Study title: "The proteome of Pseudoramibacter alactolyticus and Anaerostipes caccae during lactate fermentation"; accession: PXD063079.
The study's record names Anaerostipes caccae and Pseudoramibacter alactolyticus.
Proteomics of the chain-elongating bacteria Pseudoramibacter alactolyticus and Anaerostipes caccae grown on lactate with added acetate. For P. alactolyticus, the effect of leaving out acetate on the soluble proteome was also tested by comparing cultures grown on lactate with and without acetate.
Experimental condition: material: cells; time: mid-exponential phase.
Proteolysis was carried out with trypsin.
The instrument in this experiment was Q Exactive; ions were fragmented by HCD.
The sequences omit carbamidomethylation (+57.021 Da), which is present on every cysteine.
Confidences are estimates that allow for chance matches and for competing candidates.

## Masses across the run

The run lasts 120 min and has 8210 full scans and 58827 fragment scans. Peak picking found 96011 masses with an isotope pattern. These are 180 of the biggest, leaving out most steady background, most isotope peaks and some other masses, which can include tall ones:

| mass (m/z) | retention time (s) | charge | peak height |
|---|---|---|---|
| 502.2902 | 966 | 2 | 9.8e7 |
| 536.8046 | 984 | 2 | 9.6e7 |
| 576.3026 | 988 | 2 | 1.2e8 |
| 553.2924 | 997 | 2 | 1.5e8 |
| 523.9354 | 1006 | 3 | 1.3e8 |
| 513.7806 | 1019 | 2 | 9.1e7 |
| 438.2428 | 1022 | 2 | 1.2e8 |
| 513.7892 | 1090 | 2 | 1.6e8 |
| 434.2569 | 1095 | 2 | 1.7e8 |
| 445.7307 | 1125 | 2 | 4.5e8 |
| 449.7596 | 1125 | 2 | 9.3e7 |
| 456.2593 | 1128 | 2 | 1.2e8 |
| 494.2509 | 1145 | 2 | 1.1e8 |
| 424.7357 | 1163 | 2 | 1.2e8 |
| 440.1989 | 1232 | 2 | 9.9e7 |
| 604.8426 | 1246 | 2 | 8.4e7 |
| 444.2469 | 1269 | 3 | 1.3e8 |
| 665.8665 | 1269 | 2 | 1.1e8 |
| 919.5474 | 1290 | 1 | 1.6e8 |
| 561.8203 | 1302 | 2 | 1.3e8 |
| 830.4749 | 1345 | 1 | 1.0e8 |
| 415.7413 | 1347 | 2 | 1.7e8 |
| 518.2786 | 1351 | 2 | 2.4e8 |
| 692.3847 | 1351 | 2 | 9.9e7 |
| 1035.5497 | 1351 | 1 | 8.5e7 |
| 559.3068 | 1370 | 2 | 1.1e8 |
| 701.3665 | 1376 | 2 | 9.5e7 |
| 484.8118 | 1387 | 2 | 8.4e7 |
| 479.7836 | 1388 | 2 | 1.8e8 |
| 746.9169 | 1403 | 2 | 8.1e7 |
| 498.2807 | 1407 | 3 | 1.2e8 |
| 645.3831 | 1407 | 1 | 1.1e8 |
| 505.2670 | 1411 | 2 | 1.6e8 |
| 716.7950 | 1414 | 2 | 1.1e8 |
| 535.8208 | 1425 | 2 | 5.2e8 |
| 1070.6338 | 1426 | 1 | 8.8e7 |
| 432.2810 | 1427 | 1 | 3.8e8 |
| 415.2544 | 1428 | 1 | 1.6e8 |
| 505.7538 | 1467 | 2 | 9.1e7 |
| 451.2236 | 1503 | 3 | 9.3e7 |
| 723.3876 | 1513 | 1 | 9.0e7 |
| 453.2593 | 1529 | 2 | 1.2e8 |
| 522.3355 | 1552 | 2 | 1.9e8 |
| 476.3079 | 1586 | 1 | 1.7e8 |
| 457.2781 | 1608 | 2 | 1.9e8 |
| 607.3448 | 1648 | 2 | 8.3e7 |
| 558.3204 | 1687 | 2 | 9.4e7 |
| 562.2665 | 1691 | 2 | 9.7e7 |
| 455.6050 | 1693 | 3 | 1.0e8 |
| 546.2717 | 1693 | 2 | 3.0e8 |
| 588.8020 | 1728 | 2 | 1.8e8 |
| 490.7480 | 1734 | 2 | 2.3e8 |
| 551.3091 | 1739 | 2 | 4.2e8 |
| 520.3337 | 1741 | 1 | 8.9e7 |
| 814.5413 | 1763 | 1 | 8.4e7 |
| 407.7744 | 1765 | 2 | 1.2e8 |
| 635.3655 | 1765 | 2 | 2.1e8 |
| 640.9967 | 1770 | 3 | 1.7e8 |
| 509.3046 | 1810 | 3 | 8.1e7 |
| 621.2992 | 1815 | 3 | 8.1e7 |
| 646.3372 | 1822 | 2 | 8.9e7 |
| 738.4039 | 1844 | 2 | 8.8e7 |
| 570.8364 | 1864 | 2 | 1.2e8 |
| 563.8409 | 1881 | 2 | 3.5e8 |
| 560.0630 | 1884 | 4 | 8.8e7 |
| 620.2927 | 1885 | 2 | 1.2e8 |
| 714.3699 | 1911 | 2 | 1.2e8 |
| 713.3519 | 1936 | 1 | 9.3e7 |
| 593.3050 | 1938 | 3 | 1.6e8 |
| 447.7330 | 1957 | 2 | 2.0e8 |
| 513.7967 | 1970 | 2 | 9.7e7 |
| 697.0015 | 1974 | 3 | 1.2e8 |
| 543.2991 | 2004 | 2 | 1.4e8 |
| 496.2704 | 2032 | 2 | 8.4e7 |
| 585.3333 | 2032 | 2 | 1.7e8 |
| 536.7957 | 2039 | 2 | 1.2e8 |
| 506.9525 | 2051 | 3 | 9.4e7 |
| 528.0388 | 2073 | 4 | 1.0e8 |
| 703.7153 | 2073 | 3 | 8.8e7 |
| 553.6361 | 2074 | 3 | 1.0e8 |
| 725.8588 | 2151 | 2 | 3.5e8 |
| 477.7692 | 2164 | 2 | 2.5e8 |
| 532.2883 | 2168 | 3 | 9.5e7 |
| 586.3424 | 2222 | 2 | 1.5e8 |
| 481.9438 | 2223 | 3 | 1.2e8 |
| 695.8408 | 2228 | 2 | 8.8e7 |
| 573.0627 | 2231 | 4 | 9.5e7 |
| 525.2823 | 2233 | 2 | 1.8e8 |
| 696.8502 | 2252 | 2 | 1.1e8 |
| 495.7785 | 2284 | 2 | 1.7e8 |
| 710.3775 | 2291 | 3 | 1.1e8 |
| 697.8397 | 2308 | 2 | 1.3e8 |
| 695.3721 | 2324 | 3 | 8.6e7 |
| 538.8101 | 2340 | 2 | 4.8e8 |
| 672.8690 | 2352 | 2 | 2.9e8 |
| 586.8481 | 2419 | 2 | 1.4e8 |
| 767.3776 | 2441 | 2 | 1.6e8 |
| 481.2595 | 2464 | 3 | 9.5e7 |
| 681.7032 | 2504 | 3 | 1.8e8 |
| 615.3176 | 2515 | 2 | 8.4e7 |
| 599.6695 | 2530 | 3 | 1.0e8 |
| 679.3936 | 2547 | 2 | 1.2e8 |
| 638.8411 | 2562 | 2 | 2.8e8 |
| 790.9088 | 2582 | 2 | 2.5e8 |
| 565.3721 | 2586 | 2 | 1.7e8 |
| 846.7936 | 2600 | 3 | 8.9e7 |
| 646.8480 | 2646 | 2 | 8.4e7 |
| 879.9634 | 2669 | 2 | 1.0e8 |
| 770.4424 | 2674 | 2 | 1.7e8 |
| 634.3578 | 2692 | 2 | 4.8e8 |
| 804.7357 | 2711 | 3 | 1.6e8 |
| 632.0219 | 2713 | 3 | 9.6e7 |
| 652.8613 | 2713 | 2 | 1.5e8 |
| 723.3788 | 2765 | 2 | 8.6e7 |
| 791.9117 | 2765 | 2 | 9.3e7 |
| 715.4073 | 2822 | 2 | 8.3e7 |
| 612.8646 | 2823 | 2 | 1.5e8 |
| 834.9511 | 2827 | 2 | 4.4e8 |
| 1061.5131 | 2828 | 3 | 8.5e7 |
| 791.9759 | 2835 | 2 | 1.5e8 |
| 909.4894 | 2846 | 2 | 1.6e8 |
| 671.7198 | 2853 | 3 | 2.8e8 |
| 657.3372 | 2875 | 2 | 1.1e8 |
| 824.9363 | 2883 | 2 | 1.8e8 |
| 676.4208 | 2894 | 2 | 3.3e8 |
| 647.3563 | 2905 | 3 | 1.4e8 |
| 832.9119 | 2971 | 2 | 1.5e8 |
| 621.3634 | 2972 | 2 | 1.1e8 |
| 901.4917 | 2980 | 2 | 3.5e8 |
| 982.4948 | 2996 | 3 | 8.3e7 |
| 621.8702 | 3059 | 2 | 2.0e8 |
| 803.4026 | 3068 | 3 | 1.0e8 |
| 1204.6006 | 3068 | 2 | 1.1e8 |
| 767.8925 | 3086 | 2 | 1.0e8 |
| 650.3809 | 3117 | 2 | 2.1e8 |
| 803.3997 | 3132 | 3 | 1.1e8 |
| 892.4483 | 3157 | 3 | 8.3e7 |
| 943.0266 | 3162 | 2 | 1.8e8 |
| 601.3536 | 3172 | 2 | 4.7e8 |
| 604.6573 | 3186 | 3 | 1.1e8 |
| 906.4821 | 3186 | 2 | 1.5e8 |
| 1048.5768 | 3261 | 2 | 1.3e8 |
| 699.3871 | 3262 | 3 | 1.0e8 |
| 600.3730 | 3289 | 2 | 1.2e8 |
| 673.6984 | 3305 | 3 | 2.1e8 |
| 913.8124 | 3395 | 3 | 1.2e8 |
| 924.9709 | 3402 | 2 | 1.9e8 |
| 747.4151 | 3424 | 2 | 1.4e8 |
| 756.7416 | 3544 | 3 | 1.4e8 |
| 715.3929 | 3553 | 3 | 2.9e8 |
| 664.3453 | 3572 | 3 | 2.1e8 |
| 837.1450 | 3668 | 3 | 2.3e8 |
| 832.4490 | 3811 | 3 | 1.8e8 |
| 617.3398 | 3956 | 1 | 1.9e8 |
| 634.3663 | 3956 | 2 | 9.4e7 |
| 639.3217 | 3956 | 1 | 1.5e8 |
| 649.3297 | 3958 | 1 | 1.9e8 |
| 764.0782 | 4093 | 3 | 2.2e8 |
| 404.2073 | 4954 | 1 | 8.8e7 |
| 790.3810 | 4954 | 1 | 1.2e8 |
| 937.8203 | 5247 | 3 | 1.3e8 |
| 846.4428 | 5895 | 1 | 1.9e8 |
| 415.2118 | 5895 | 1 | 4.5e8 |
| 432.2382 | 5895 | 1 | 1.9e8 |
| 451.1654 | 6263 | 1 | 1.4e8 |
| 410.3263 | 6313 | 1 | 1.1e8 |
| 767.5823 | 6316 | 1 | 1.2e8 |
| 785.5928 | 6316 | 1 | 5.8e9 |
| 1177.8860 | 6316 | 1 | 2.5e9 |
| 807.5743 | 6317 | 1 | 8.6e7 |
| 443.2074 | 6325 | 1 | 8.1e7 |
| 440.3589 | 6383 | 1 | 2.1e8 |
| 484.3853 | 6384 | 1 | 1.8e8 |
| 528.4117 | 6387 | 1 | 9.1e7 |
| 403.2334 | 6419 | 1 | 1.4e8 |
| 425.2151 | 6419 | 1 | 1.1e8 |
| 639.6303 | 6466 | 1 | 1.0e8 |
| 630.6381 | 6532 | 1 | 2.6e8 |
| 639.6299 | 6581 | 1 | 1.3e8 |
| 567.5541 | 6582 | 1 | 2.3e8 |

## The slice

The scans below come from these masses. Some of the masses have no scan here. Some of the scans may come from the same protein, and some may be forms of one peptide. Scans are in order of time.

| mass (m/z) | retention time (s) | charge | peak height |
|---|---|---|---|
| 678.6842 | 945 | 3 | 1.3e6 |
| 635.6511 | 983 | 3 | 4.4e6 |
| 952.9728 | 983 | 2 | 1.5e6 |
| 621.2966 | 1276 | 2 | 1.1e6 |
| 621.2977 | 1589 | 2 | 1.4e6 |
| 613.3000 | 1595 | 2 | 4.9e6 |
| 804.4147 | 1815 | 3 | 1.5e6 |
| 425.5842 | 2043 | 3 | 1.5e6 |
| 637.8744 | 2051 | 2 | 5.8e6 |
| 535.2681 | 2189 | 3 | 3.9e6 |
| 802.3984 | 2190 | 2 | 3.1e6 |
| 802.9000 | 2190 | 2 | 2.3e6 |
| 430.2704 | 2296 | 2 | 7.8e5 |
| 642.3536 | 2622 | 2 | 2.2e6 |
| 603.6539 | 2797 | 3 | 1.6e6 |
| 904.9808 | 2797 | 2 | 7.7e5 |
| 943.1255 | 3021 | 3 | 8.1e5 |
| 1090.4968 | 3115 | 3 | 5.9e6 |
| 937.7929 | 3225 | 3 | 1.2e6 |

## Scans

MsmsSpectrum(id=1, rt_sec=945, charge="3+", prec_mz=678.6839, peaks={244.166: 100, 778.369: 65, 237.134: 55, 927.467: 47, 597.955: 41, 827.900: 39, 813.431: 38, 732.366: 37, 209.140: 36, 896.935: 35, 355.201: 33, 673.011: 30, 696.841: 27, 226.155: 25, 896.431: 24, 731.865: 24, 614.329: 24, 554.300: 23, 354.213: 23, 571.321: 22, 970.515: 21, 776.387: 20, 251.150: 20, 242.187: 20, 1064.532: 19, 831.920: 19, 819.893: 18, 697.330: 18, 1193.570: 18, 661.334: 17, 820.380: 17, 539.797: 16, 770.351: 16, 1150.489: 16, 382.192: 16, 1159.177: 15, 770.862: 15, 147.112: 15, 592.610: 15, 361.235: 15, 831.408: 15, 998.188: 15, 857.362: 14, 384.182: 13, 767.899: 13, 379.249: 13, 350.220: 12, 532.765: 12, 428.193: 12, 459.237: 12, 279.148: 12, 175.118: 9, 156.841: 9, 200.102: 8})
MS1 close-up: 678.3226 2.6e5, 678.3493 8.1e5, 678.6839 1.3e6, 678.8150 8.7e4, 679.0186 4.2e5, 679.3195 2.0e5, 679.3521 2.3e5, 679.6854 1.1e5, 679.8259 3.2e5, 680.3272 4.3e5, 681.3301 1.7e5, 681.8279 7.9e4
Interpretation: KLHVYAGAEHNNQAQQPK via the M+1 peak (confidence 99%)
From: Large ribosomal subunit protein uL13 (rplM, B0MGX5, Anaerostipes caccae)
Matched peaks: {"147.11": "y1", "200.10": "int QA", "209.14": "int HV-CO", "226.16": "y2-H2O", "237.13": "int HV", "242.19": "b2", "244.17": "y2", "251.15": "int LH", "350.22": "int LHV", "354.21": "y3-H2O", "355.20": "y3-NH3", "361.24": "b3-H2O", "379.25": "b3", "428.19": "int NNQA", "532.77": "y9²⁺", "554.30": "y5-NH3", "571.32": "y5", "597.96": "y16³⁺", "696.84": "y13²⁺", "731.87": "b13²⁺", "732.37": "b13²⁺ isotope", "778.37": "y14²⁺", "813.43": "y7", "827.90": "y15²⁺", "831.41": "b15²⁺", "896.43": "y16²⁺", "896.94": "y16²⁺ isotope", "927.47": "y8", "1064.53": "y9", "1193.57": "y10"}

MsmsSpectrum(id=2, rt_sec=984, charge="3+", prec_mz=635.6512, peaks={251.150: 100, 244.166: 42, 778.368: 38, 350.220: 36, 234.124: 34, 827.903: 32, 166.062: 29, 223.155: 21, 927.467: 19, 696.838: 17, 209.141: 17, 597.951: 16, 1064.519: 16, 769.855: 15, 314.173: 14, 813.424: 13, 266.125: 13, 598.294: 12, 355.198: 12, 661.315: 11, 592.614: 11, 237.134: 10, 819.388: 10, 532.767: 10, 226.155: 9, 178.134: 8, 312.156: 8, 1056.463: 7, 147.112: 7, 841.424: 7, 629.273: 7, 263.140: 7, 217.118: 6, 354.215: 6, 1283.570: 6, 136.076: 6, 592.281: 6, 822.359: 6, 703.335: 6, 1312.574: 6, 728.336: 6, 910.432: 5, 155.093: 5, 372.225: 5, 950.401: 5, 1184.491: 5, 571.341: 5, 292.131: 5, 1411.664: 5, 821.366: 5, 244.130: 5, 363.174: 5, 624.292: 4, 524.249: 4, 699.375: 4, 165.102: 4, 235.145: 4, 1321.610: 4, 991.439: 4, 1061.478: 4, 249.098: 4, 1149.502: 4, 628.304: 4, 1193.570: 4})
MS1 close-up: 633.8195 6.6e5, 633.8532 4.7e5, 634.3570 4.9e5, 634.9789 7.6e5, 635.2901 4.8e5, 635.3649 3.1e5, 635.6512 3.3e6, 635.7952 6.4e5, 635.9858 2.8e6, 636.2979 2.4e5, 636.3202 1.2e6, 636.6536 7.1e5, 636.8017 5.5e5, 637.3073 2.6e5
Interpretation: LHVYAGAEHNNQAQQPK (confidence 99%)
From: Large ribosomal subunit protein uL13 (rplM, B0MGX5, Anaerostipes caccae)
Matched peaks: {"136.08": "immonium Y", "147.11": "y1", "209.14": "int HV-CO", "223.16": "a2", "226.16": "y2-H2O", "235.15": "int VY-CO", "237.13": "int HV", "244.17": "y2", "251.15": "b2", "263.14": "int VY", "292.13": "int YAG", "350.22": "b3", "354.22": "y3-H2O", "355.20": "y3-NH3", "372.23": "y3", "524.25": "y9-NH3²⁺", "532.77": "y9²⁺", "624.29": "y11-NH3²⁺", "661.32": "y12²⁺", "696.84": "y13²⁺", "699.38": "y6", "703.34": "b13²⁺", "769.86": "y14-NH3²⁺", "778.37": "y14²⁺", "813.42": "y7", "819.39": "y15-NH3²⁺", "827.90": "y15²⁺", "841.42": "b8", "910.43": "y8-NH3", "927.47": "y8", "1064.52": "y9", "1193.57": "y10"}

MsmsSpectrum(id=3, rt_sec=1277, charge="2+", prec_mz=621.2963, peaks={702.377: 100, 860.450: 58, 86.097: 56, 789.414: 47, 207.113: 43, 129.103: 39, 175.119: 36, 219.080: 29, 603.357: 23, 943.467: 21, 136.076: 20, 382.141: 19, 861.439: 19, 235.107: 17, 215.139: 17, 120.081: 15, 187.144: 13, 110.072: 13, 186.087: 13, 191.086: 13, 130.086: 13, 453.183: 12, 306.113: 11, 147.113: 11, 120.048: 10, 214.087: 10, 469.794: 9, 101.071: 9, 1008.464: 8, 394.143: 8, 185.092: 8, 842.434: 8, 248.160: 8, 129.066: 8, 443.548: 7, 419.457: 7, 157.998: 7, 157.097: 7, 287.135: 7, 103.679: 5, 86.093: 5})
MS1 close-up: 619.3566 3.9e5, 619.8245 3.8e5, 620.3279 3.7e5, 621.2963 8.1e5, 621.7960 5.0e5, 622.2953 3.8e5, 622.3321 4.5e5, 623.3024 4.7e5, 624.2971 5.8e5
Interpretation: SFM(ox)ASPSTIER (confidence 99%)
From: Large ribosomal subunit protein uL13 (rplM, B0MGX5, Anaerostipes caccae)
Matched peaks: {"86.10": "immonium L/I", "120.08": "immonium F", "157.10": "int SP-CO", "175.12": "y1", "185.09": "int SP", "187.14": "int TI-CO", "191.09": "int M(ox)A-CO", "207.11": "a2", "215.14": "int TI", "219.08": "int M(ox)A", "235.11": "b2", "287.14": "y2-NH3", "306.11": "int M(ox)AS", "382.14": "b3", "453.18": "b4", "702.38": "y6", "789.41": "y7", "842.43": "y8-H2O", "860.45": "y8"}

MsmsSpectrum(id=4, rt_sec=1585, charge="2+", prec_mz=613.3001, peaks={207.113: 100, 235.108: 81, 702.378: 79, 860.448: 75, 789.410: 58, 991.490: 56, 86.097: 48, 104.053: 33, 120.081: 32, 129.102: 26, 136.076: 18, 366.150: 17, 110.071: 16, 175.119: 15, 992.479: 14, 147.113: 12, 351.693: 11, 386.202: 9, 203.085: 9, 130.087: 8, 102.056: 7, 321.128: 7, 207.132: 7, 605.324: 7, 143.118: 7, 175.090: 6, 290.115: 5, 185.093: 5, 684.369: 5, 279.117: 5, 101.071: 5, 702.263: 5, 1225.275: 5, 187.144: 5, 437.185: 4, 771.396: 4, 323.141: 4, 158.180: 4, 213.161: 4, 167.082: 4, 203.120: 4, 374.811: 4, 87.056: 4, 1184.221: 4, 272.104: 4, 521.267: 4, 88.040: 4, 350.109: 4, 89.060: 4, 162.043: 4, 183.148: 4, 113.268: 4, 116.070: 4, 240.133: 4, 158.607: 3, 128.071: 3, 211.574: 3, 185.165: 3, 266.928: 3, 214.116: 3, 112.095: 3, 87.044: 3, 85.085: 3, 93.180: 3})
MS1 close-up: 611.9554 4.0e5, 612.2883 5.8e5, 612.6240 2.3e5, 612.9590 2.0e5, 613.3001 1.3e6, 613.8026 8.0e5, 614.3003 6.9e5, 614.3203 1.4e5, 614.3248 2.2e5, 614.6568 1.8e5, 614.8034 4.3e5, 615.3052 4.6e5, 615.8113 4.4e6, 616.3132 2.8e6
Compared with scan 3, the neutral mass is about 15.99 Da lighter. Recurring here: that scan's b2, y1, y6, y7 and y8. Moved by the same mass: scan 3's b3 to 366.15, b4 to 437.19.
Interpretation: SFMASPSTIER (confidence 99%)
From: Large ribosomal subunit protein uL13 (rplM, B0MGX5, Anaerostipes caccae)
Matched peaks: {"86.10": "immonium L/I", "102.06": "immonium E", "104.05": "immonium M", "120.08": "immonium F", "167.08": "int SP-H2O", "175.09": "int MA-CO", "175.12": "y1", "185.09": "int SP", "203.09": "int MA", "207.11": "a2", "235.11": "b2", "279.12": "int FM", "290.12": "int MAS", "351.69": "y6²⁺", "366.15": "b3", "386.20": "y7-H2O²⁺", "437.19": "b4", "605.32": "y5", "684.37": "y6-H2O", "702.38": "y6", "771.40": "y7-H2O", "789.41": "y7", "860.45": "y8", "991.49": "y9"}

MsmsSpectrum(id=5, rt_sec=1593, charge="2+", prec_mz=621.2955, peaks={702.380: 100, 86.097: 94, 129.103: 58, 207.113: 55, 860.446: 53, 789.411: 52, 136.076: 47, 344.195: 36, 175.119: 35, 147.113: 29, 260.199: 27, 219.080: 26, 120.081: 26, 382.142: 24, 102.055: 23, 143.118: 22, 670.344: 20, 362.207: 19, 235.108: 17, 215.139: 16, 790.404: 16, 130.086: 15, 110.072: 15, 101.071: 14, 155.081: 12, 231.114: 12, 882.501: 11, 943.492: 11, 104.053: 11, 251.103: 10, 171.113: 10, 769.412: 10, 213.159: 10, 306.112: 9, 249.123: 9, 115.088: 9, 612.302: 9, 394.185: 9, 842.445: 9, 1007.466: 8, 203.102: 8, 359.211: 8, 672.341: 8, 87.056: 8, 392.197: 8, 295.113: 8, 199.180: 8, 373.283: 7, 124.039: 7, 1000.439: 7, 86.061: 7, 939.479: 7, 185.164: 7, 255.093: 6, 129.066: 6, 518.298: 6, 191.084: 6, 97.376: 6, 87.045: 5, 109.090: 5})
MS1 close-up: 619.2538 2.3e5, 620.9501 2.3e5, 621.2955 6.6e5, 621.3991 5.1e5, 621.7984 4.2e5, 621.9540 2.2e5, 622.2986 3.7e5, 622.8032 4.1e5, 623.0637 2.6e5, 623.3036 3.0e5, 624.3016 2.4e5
Same precursor as scan 3, but 5 min later. Shared peaks include that scan's b2, b3, y1, y6, y7 and y8.
Interpretation: SFM(ox)ASPSTIER (confidence 99%)
From: Large ribosomal subunit protein uL13 (rplM, B0MGX5, Anaerostipes caccae)
Matched peaks: {"86.10": "immonium L/I", "102.06": "immonium E", "104.05": "immonium M", "120.08": "immonium F", "175.12": "y1", "191.08": "int M(ox)A-CO", "207.11": "a2", "215.14": "int TI", "219.08": "int M(ox)A", "235.11": "b2", "295.11": "int FM(ox)", "306.11": "int M(ox)AS", "382.14": "b3", "518.30": "y4", "702.38": "y6", "789.41": "y7", "842.45": "y8-H2O", "860.45": "y8"}

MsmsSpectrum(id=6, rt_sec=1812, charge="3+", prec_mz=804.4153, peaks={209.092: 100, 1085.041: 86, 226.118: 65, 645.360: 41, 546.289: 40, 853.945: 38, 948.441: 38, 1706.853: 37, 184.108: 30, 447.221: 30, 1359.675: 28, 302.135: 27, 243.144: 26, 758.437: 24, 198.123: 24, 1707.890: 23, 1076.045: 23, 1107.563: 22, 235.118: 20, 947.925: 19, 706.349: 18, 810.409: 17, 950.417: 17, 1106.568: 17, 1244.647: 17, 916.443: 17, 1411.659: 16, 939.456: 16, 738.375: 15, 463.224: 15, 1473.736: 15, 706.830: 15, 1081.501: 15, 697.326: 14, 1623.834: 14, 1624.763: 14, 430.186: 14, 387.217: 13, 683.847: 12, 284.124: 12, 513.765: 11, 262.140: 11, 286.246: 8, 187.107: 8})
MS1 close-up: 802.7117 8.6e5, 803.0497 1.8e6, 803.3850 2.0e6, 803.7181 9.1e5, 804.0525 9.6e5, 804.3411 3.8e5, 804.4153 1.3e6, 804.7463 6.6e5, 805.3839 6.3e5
Interpretation: NKPTYTPHIDTGDNVIVVNADK (confidence 90%)
From: Large ribosomal subunit protein uL13 (rplM, B0MGX5, Anaerostipes caccae)
Matched peaks: {"226.12": "b2-NH3", "235.12": "int PH", "243.14": "b2", "262.14": "y2", "430.19": "y4-NH3", "447.22": "y4", "546.29": "y5", "645.36": "y6", "697.33": "int PTYTPH", "758.44": "y7", "853.95": "y16²⁺", "939.46": "b8", "1076.05": "y20-H2O²⁺", "1085.04": "y20²⁺", "1244.65": "y12", "1359.68": "y13", "1706.85": "y16"}

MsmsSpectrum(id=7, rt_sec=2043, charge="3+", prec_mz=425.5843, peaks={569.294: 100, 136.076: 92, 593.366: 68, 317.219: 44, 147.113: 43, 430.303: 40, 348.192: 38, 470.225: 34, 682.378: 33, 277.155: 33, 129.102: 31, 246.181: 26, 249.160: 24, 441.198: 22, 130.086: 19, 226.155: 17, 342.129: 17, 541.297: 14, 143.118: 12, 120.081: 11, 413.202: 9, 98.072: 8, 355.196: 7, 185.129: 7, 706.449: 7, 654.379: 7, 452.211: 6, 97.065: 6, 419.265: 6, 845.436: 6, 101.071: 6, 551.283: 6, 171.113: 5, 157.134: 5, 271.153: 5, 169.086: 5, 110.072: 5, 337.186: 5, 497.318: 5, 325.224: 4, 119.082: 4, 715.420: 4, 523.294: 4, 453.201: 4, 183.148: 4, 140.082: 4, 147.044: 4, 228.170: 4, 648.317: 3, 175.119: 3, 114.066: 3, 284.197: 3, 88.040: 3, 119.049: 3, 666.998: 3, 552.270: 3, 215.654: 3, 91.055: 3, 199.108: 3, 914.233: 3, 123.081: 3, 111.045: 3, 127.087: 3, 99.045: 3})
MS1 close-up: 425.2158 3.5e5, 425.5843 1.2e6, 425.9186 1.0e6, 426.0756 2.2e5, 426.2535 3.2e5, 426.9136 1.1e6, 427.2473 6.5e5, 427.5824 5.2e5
Interpretation: KPEDVIYLAVK (confidence 99%)
From: Large ribosomal subunit protein uL13 (rplM, B0MGX5, Anaerostipes caccae)
Matched peaks: {"88.04": "immonium D", "129.10": "y1-H2O", "130.09": "y1-NH3", "136.08": "immonium Y", "143.12": "int AV-CO", "147.11": "y1", "157.13": "int LA-CO", "171.11": "int AV", "185.13": "int LA", "215.65": "y4²⁺", "226.16": "b2", "228.17": "y2-H2O", "246.18": "y2", "249.16": "int IY-CO", "277.16": "int IY", "284.20": "int LAV", "317.22": "y3", "337.19": "b3-H2O", "342.13": "int PED", "348.19": "int YLA", "355.20": "b3", "430.30": "y4", "441.20": "int PEDV", "452.21": "b4-H2O", "453.20": "b4-NH3", "470.23": "b4", "541.30": "a5", "551.28": "b5-H2O", "552.27": "b5-NH3", "569.29": "b5", "593.37": "y5", "654.38": "a6", "682.38": "b6", "706.45": "y6", "845.44": "b7"}

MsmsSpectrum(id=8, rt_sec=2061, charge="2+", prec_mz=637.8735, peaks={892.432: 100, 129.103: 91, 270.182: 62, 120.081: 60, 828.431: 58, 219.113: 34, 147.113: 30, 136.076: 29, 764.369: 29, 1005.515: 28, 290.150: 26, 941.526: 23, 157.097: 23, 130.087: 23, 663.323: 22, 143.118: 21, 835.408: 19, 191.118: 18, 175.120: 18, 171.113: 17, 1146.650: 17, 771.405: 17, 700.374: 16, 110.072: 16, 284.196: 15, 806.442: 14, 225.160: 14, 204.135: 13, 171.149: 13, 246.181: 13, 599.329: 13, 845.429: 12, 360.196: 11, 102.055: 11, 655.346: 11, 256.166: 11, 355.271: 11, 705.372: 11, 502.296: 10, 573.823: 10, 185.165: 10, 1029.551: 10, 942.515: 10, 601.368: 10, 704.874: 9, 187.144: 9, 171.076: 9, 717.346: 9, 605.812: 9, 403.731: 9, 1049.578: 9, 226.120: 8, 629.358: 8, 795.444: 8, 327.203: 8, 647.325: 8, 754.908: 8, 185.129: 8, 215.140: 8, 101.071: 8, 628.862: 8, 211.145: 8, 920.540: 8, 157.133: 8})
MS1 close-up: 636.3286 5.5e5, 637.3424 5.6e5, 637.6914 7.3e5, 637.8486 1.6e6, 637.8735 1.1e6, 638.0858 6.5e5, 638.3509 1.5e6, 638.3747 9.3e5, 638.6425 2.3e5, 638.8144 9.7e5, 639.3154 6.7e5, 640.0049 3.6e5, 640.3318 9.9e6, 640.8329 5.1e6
The same neutral mass as scan 7, at another charge and at about the same time. The peaks in common include scan 7's b7, y1 and y2.
Interpretation: KPEDVIYLAVK (confidence 99%)
From: Large ribosomal subunit protein uL13 (rplM, B0MGX5, Anaerostipes caccae)
Matched peaks: {"102.06": "immonium E", "129.10": "y1-H2O", "130.09": "y1-NH3", "136.08": "immonium Y", "147.11": "y1", "246.18": "y2", "327.20": "a3", "573.82": "y10²⁺", "628.86": "p-H2O²⁺", "629.36": "p-NH3²⁺", "845.43": "b7", "920.54": "y8", "1029.55": "b9", "1049.58": "y9", "1146.65": "y10"}
Likely interfering peptide: VGILGATGM(ox)VGQR (2+, m/z 637.85): b2 157.10, y1 175.12, b3 270.18, y3 360.20, y6 663.32, y7 764.37, y8 835.41, y9 892.43, y10 1005.52

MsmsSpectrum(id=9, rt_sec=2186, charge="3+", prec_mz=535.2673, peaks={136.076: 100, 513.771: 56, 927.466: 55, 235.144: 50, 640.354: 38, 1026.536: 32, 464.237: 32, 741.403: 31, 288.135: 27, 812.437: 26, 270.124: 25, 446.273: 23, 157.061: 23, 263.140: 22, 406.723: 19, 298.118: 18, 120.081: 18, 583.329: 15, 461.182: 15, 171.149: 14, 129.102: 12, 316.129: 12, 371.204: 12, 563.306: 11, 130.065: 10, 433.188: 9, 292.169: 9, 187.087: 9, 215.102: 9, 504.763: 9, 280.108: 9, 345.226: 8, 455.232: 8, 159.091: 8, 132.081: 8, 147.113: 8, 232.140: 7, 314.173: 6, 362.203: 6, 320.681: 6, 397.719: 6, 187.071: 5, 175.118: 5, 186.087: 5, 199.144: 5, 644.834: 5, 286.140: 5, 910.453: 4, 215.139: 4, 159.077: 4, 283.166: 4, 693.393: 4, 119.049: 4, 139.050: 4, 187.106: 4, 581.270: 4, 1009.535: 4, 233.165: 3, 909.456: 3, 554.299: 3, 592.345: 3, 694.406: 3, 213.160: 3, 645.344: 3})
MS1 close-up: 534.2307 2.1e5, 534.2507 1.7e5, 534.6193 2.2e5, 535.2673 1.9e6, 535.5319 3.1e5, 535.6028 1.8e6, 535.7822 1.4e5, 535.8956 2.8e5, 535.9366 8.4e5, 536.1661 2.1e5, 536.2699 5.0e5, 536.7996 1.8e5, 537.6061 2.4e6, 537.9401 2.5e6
Interpretation: EWYVVDATGHTLGR (confidence 99%)
From: Large ribosomal subunit protein uL13 (rplM, B0MGX5, Anaerostipes caccae)
Matched peaks: {"136.08": "immonium Y", "159.08": "int TG", "159.09": "immonium W", "171.15": "int VV-CO", "175.12": "y1", "187.07": "int DA", "187.11": "int VD-CO", "199.14": "int VV", "215.10": "int VD", "215.14": "int TL", "232.14": "y2", "235.14": "int YV-CO", "263.14": "int YV", "283.17": "y5-H2O²⁺", "286.14": "int VDA", "288.14": "a2", "292.17": "y5²⁺", "298.12": "b2-H2O", "314.17": "int VVD", "316.13": "b2", "320.68": "y6²⁺", "345.23": "y3", "362.20": "y7-H2O²⁺", "371.20": "y7²⁺", "397.72": "y8-H2O²⁺", "406.72": "y8²⁺", "446.27": "y4", "455.23": "y9-H2O²⁺", "461.18": "b3-H2O", "464.24": "y9²⁺", "504.76": "y10-H2O²⁺", "513.77": "y10²⁺", "554.30": "y11-H2O²⁺", "563.31": "y11²⁺", "583.33": "y5", "640.35": "y6", "644.83": "y12²⁺", "741.40": "y7", "812.44": "y8", "909.46": "y9-H2O", "927.47": "y9", "1026.54": "y10"}

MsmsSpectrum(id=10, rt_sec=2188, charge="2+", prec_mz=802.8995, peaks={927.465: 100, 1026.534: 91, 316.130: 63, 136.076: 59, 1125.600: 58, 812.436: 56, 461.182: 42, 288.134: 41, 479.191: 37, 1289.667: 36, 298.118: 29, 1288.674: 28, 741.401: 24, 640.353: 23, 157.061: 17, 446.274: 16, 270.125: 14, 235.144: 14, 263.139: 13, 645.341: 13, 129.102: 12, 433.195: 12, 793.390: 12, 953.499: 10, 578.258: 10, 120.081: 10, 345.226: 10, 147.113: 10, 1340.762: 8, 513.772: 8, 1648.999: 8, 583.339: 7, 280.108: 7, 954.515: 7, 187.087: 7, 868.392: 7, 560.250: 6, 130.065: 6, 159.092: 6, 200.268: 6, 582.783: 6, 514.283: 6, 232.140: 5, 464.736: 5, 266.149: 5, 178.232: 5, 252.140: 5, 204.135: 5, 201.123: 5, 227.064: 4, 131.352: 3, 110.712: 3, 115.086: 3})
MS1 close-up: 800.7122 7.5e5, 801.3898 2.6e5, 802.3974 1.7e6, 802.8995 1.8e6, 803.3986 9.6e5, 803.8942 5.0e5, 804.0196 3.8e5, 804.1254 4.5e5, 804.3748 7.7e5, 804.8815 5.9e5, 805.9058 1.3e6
Interpretation: EWYVVDATGHTLGR via the M+1 peak (confidence 99%)
From: Large ribosomal subunit protein uL13 (rplM, B0MGX5, Anaerostipes caccae)
Matched peaks: {"136.08": "immonium Y", "159.09": "immonium W", "232.14": "y2", "235.14": "int YV-CO", "263.14": "int YV", "288.13": "a2", "298.12": "b2-H2O", "316.13": "b2", "345.23": "y3", "446.27": "y4", "461.18": "b3-H2O", "479.19": "b3", "513.77": "y10²⁺", "560.25": "b4-H2O", "578.26": "b4", "583.34": "y5", "640.35": "y6", "741.40": "y7", "793.39": "p-H2O²⁺", "812.44": "y8", "927.47": "y9", "1026.53": "y10", "1125.60": "y11", "1288.67": "y12", "1289.67": "y12 isotope"}

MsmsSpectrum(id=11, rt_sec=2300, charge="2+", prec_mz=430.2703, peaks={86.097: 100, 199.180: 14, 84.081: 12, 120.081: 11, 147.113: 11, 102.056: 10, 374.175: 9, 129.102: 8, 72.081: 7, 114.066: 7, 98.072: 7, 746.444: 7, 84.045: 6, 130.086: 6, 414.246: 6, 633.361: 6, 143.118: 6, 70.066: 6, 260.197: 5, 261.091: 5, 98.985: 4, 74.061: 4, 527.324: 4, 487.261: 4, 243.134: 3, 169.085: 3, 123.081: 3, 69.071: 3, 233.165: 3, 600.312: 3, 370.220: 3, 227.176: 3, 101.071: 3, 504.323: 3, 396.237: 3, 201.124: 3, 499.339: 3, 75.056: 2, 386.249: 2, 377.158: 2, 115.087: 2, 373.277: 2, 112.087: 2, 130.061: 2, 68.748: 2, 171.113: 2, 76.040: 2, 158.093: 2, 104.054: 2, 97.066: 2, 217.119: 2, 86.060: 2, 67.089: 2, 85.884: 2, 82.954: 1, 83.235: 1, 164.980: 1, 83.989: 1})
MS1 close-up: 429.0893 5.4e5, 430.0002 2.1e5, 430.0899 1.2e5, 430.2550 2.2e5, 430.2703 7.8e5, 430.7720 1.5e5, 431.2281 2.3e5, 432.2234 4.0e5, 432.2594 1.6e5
Interpretation: ILEMLIK (confidence 99%)
From: Stage 0 sporulation protein A homolog (HMP0721_0554, E6MEX1, Pseudoramibacter alactolyticus)
Matched peaks: {"84.05": "immonium E-H2O", "84.08": "immonium K-NH3", "86.10": "immonium L/I", "102.06": "immonium E", "104.05": "immonium M", "129.10": "y1-H2O", "130.09": "y1-NH3", "147.11": "y1", "199.18": "a2", "227.18": "b2", "243.13": "int LE", "260.20": "y2", "261.09": "int EM", "373.28": "y3", "374.18": "int LEM", "487.26": "b4", "504.32": "y4", "633.36": "y5", "746.44": "y6"}

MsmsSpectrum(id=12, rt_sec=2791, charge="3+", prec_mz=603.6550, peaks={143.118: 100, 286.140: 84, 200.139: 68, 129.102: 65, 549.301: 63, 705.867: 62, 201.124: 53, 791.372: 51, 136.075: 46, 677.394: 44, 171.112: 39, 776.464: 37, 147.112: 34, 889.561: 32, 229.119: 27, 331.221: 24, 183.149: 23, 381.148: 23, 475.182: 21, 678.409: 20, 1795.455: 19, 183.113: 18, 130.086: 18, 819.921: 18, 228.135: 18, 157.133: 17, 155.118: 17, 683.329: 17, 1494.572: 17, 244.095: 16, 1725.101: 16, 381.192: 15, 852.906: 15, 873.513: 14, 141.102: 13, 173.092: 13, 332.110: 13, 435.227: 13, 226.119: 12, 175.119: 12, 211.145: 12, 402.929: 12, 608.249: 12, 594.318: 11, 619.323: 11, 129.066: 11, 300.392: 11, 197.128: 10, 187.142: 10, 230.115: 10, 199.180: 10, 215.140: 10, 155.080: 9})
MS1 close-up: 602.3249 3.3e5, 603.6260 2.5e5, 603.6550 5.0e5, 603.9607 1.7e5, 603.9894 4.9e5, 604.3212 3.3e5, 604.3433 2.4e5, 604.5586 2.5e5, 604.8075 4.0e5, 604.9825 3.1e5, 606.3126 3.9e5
Interpretation: GLDLGADDYLVKPFSAK (confidence 99%)
From: Stage 0 sporulation protein A homolog (HMP0721_0554, E6MEX1, Pseudoramibacter alactolyticus)
Matched peaks: {"129.07": "int GA", "129.10": "y1-H2O", "130.09": "y1-NH3", "136.08": "immonium Y", "143.12": "a2", "147.11": "y1", "171.11": "b2", "200.14": "y2-H2O", "201.12": "y2-NH3", "229.12": "int LD", "286.14": "b3", "435.23": "y4-NH3", "549.30": "y5", "677.39": "y6", "705.87": "y13²⁺", "776.46": "y7", "819.92": "y15²⁺"}

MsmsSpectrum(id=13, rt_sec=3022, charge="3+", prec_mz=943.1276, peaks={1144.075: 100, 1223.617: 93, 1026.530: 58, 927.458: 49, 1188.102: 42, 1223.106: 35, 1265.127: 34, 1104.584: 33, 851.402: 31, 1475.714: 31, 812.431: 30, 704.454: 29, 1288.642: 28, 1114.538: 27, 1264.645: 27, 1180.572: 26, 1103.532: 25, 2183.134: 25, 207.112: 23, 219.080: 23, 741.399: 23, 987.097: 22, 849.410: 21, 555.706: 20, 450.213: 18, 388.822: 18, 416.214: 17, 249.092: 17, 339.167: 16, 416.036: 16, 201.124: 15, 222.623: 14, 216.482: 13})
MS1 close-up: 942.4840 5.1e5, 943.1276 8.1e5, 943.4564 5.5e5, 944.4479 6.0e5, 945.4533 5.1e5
Interpretation: SFM(ox)ASPSTIEREWYVVDATGHTLGR via the M+1 peak (confidence 90%)
From: Large ribosomal subunit protein uL13 (rplM, B0MGX5, Anaerostipes caccae)
Matched peaks: {"207.11": "a2", "741.40": "y7", "812.43": "y8", "927.46": "y9", "1026.53": "y10", "1144.08": "y20²⁺", "1223.11": "y22²⁺", "1223.62": "y22²⁺ isotope", "1288.64": "y12"}

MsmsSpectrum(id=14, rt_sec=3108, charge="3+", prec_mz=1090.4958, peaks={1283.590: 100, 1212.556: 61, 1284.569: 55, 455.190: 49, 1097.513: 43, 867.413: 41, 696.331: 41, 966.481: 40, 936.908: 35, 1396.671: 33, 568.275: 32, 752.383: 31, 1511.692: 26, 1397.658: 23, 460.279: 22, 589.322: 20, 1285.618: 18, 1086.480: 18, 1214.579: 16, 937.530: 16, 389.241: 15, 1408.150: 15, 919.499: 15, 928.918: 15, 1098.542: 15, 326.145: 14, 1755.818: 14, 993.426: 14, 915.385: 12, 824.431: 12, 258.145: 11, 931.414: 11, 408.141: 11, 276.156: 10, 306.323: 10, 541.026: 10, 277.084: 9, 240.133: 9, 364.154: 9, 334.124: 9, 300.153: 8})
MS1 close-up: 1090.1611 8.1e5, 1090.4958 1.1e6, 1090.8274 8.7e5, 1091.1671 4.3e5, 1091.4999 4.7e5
Interpretation: no reliable match

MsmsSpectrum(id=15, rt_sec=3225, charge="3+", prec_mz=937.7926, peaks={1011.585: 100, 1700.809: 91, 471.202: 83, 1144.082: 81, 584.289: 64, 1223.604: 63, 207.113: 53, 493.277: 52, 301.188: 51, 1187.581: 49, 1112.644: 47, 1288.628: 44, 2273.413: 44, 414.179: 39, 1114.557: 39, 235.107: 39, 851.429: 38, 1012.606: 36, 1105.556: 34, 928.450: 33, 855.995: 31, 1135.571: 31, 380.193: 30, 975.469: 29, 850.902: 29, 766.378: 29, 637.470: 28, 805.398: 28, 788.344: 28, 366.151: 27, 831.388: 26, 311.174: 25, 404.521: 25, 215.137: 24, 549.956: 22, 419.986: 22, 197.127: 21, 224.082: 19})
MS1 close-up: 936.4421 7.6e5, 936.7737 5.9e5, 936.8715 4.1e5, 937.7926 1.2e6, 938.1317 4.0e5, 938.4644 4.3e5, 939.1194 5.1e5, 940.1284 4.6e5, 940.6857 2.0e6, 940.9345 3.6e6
Interpretation: SFMASPSTIEREWYVVDATGHTLGR via the M+1 peak (confidence 60%) / something unlisted (confidence 40%)
From: Large ribosomal subunit protein uL13 (rplM, B0MGX5, Anaerostipes caccae), if the peptide is right
Matched peaks: {"207.11": "a2", "235.11": "b2", "366.15": "b3", "1135.57": "y20-NH3²⁺", "1144.08": "y20²⁺", "1187.58": "y21²⁺", "1288.63": "y23²⁺"}

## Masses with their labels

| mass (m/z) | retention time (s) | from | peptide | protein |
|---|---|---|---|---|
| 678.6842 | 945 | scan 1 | KLHVYAGAEHNNQAQQPK via the M+1 peak | rplM |
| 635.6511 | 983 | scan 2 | LHVYAGAEHNNQAQQPK | rplM |
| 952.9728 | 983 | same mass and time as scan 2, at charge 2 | LHVYAGAEHNNQAQQPK | rplM |
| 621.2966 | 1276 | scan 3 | SFM(ox)ASPSTIER | rplM |
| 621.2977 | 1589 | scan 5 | SFM(ox)ASPSTIER | rplM |
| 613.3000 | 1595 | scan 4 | SFMASPSTIER | rplM |
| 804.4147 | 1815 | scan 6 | NKPTYTPHIDTGDNVIVVNADK | rplM |
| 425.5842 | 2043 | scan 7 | KPEDVIYLAVK | rplM |
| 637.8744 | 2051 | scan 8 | KPEDVIYLAVK | rplM |
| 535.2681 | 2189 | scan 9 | EWYVVDATGHTLGR | rplM |
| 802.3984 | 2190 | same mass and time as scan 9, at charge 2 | EWYVVDATGHTLGR | rplM |
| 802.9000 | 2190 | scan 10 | EWYVVDATGHTLGR via the M+1 peak | rplM |
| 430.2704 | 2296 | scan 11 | ILEMLIK | Stage 0 sporulation protein A homolog (E6MEX1) |
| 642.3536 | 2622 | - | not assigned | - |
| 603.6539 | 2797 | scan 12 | GLDLGADDYLVKPFSAK | Stage 0 sporulation protein A homolog (E6MEX1) |
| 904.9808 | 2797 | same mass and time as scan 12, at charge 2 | GLDLGADDYLVKPFSAK | Stage 0 sporulation protein A homolog (E6MEX1) |
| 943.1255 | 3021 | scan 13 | SFM(ox)ASPSTIEREWYVVDATGHTLGR via the M+1 peak | rplM |
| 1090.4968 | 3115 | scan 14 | not assigned | - |
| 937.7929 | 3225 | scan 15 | SFMASPSTIEREWYVVDATGHTLGR via the M+1 peak (uncertain) | rplM, if the peptide is right |

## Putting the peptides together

- Scans 1, 2, 3, 4, 5, 6, 7, 8, 9, 10 and 13: 7 peptides of Large ribosomal subunit protein uL13 (rplM, B0MGX5, Anaerostipes caccae). These scans cover residues 3-27, 40-61, 96-106 and 121-138 of its 144 residues. Scan 15 may belong here too.
- Scans 11 and 12: 2 peptides of Stage 0 sporulation protein A homolog (HMP0721_0554, E6MEX1, Pseudoramibacter alactolyticus). These scans cover residues 72-88 and 140-146 of its 204 residues.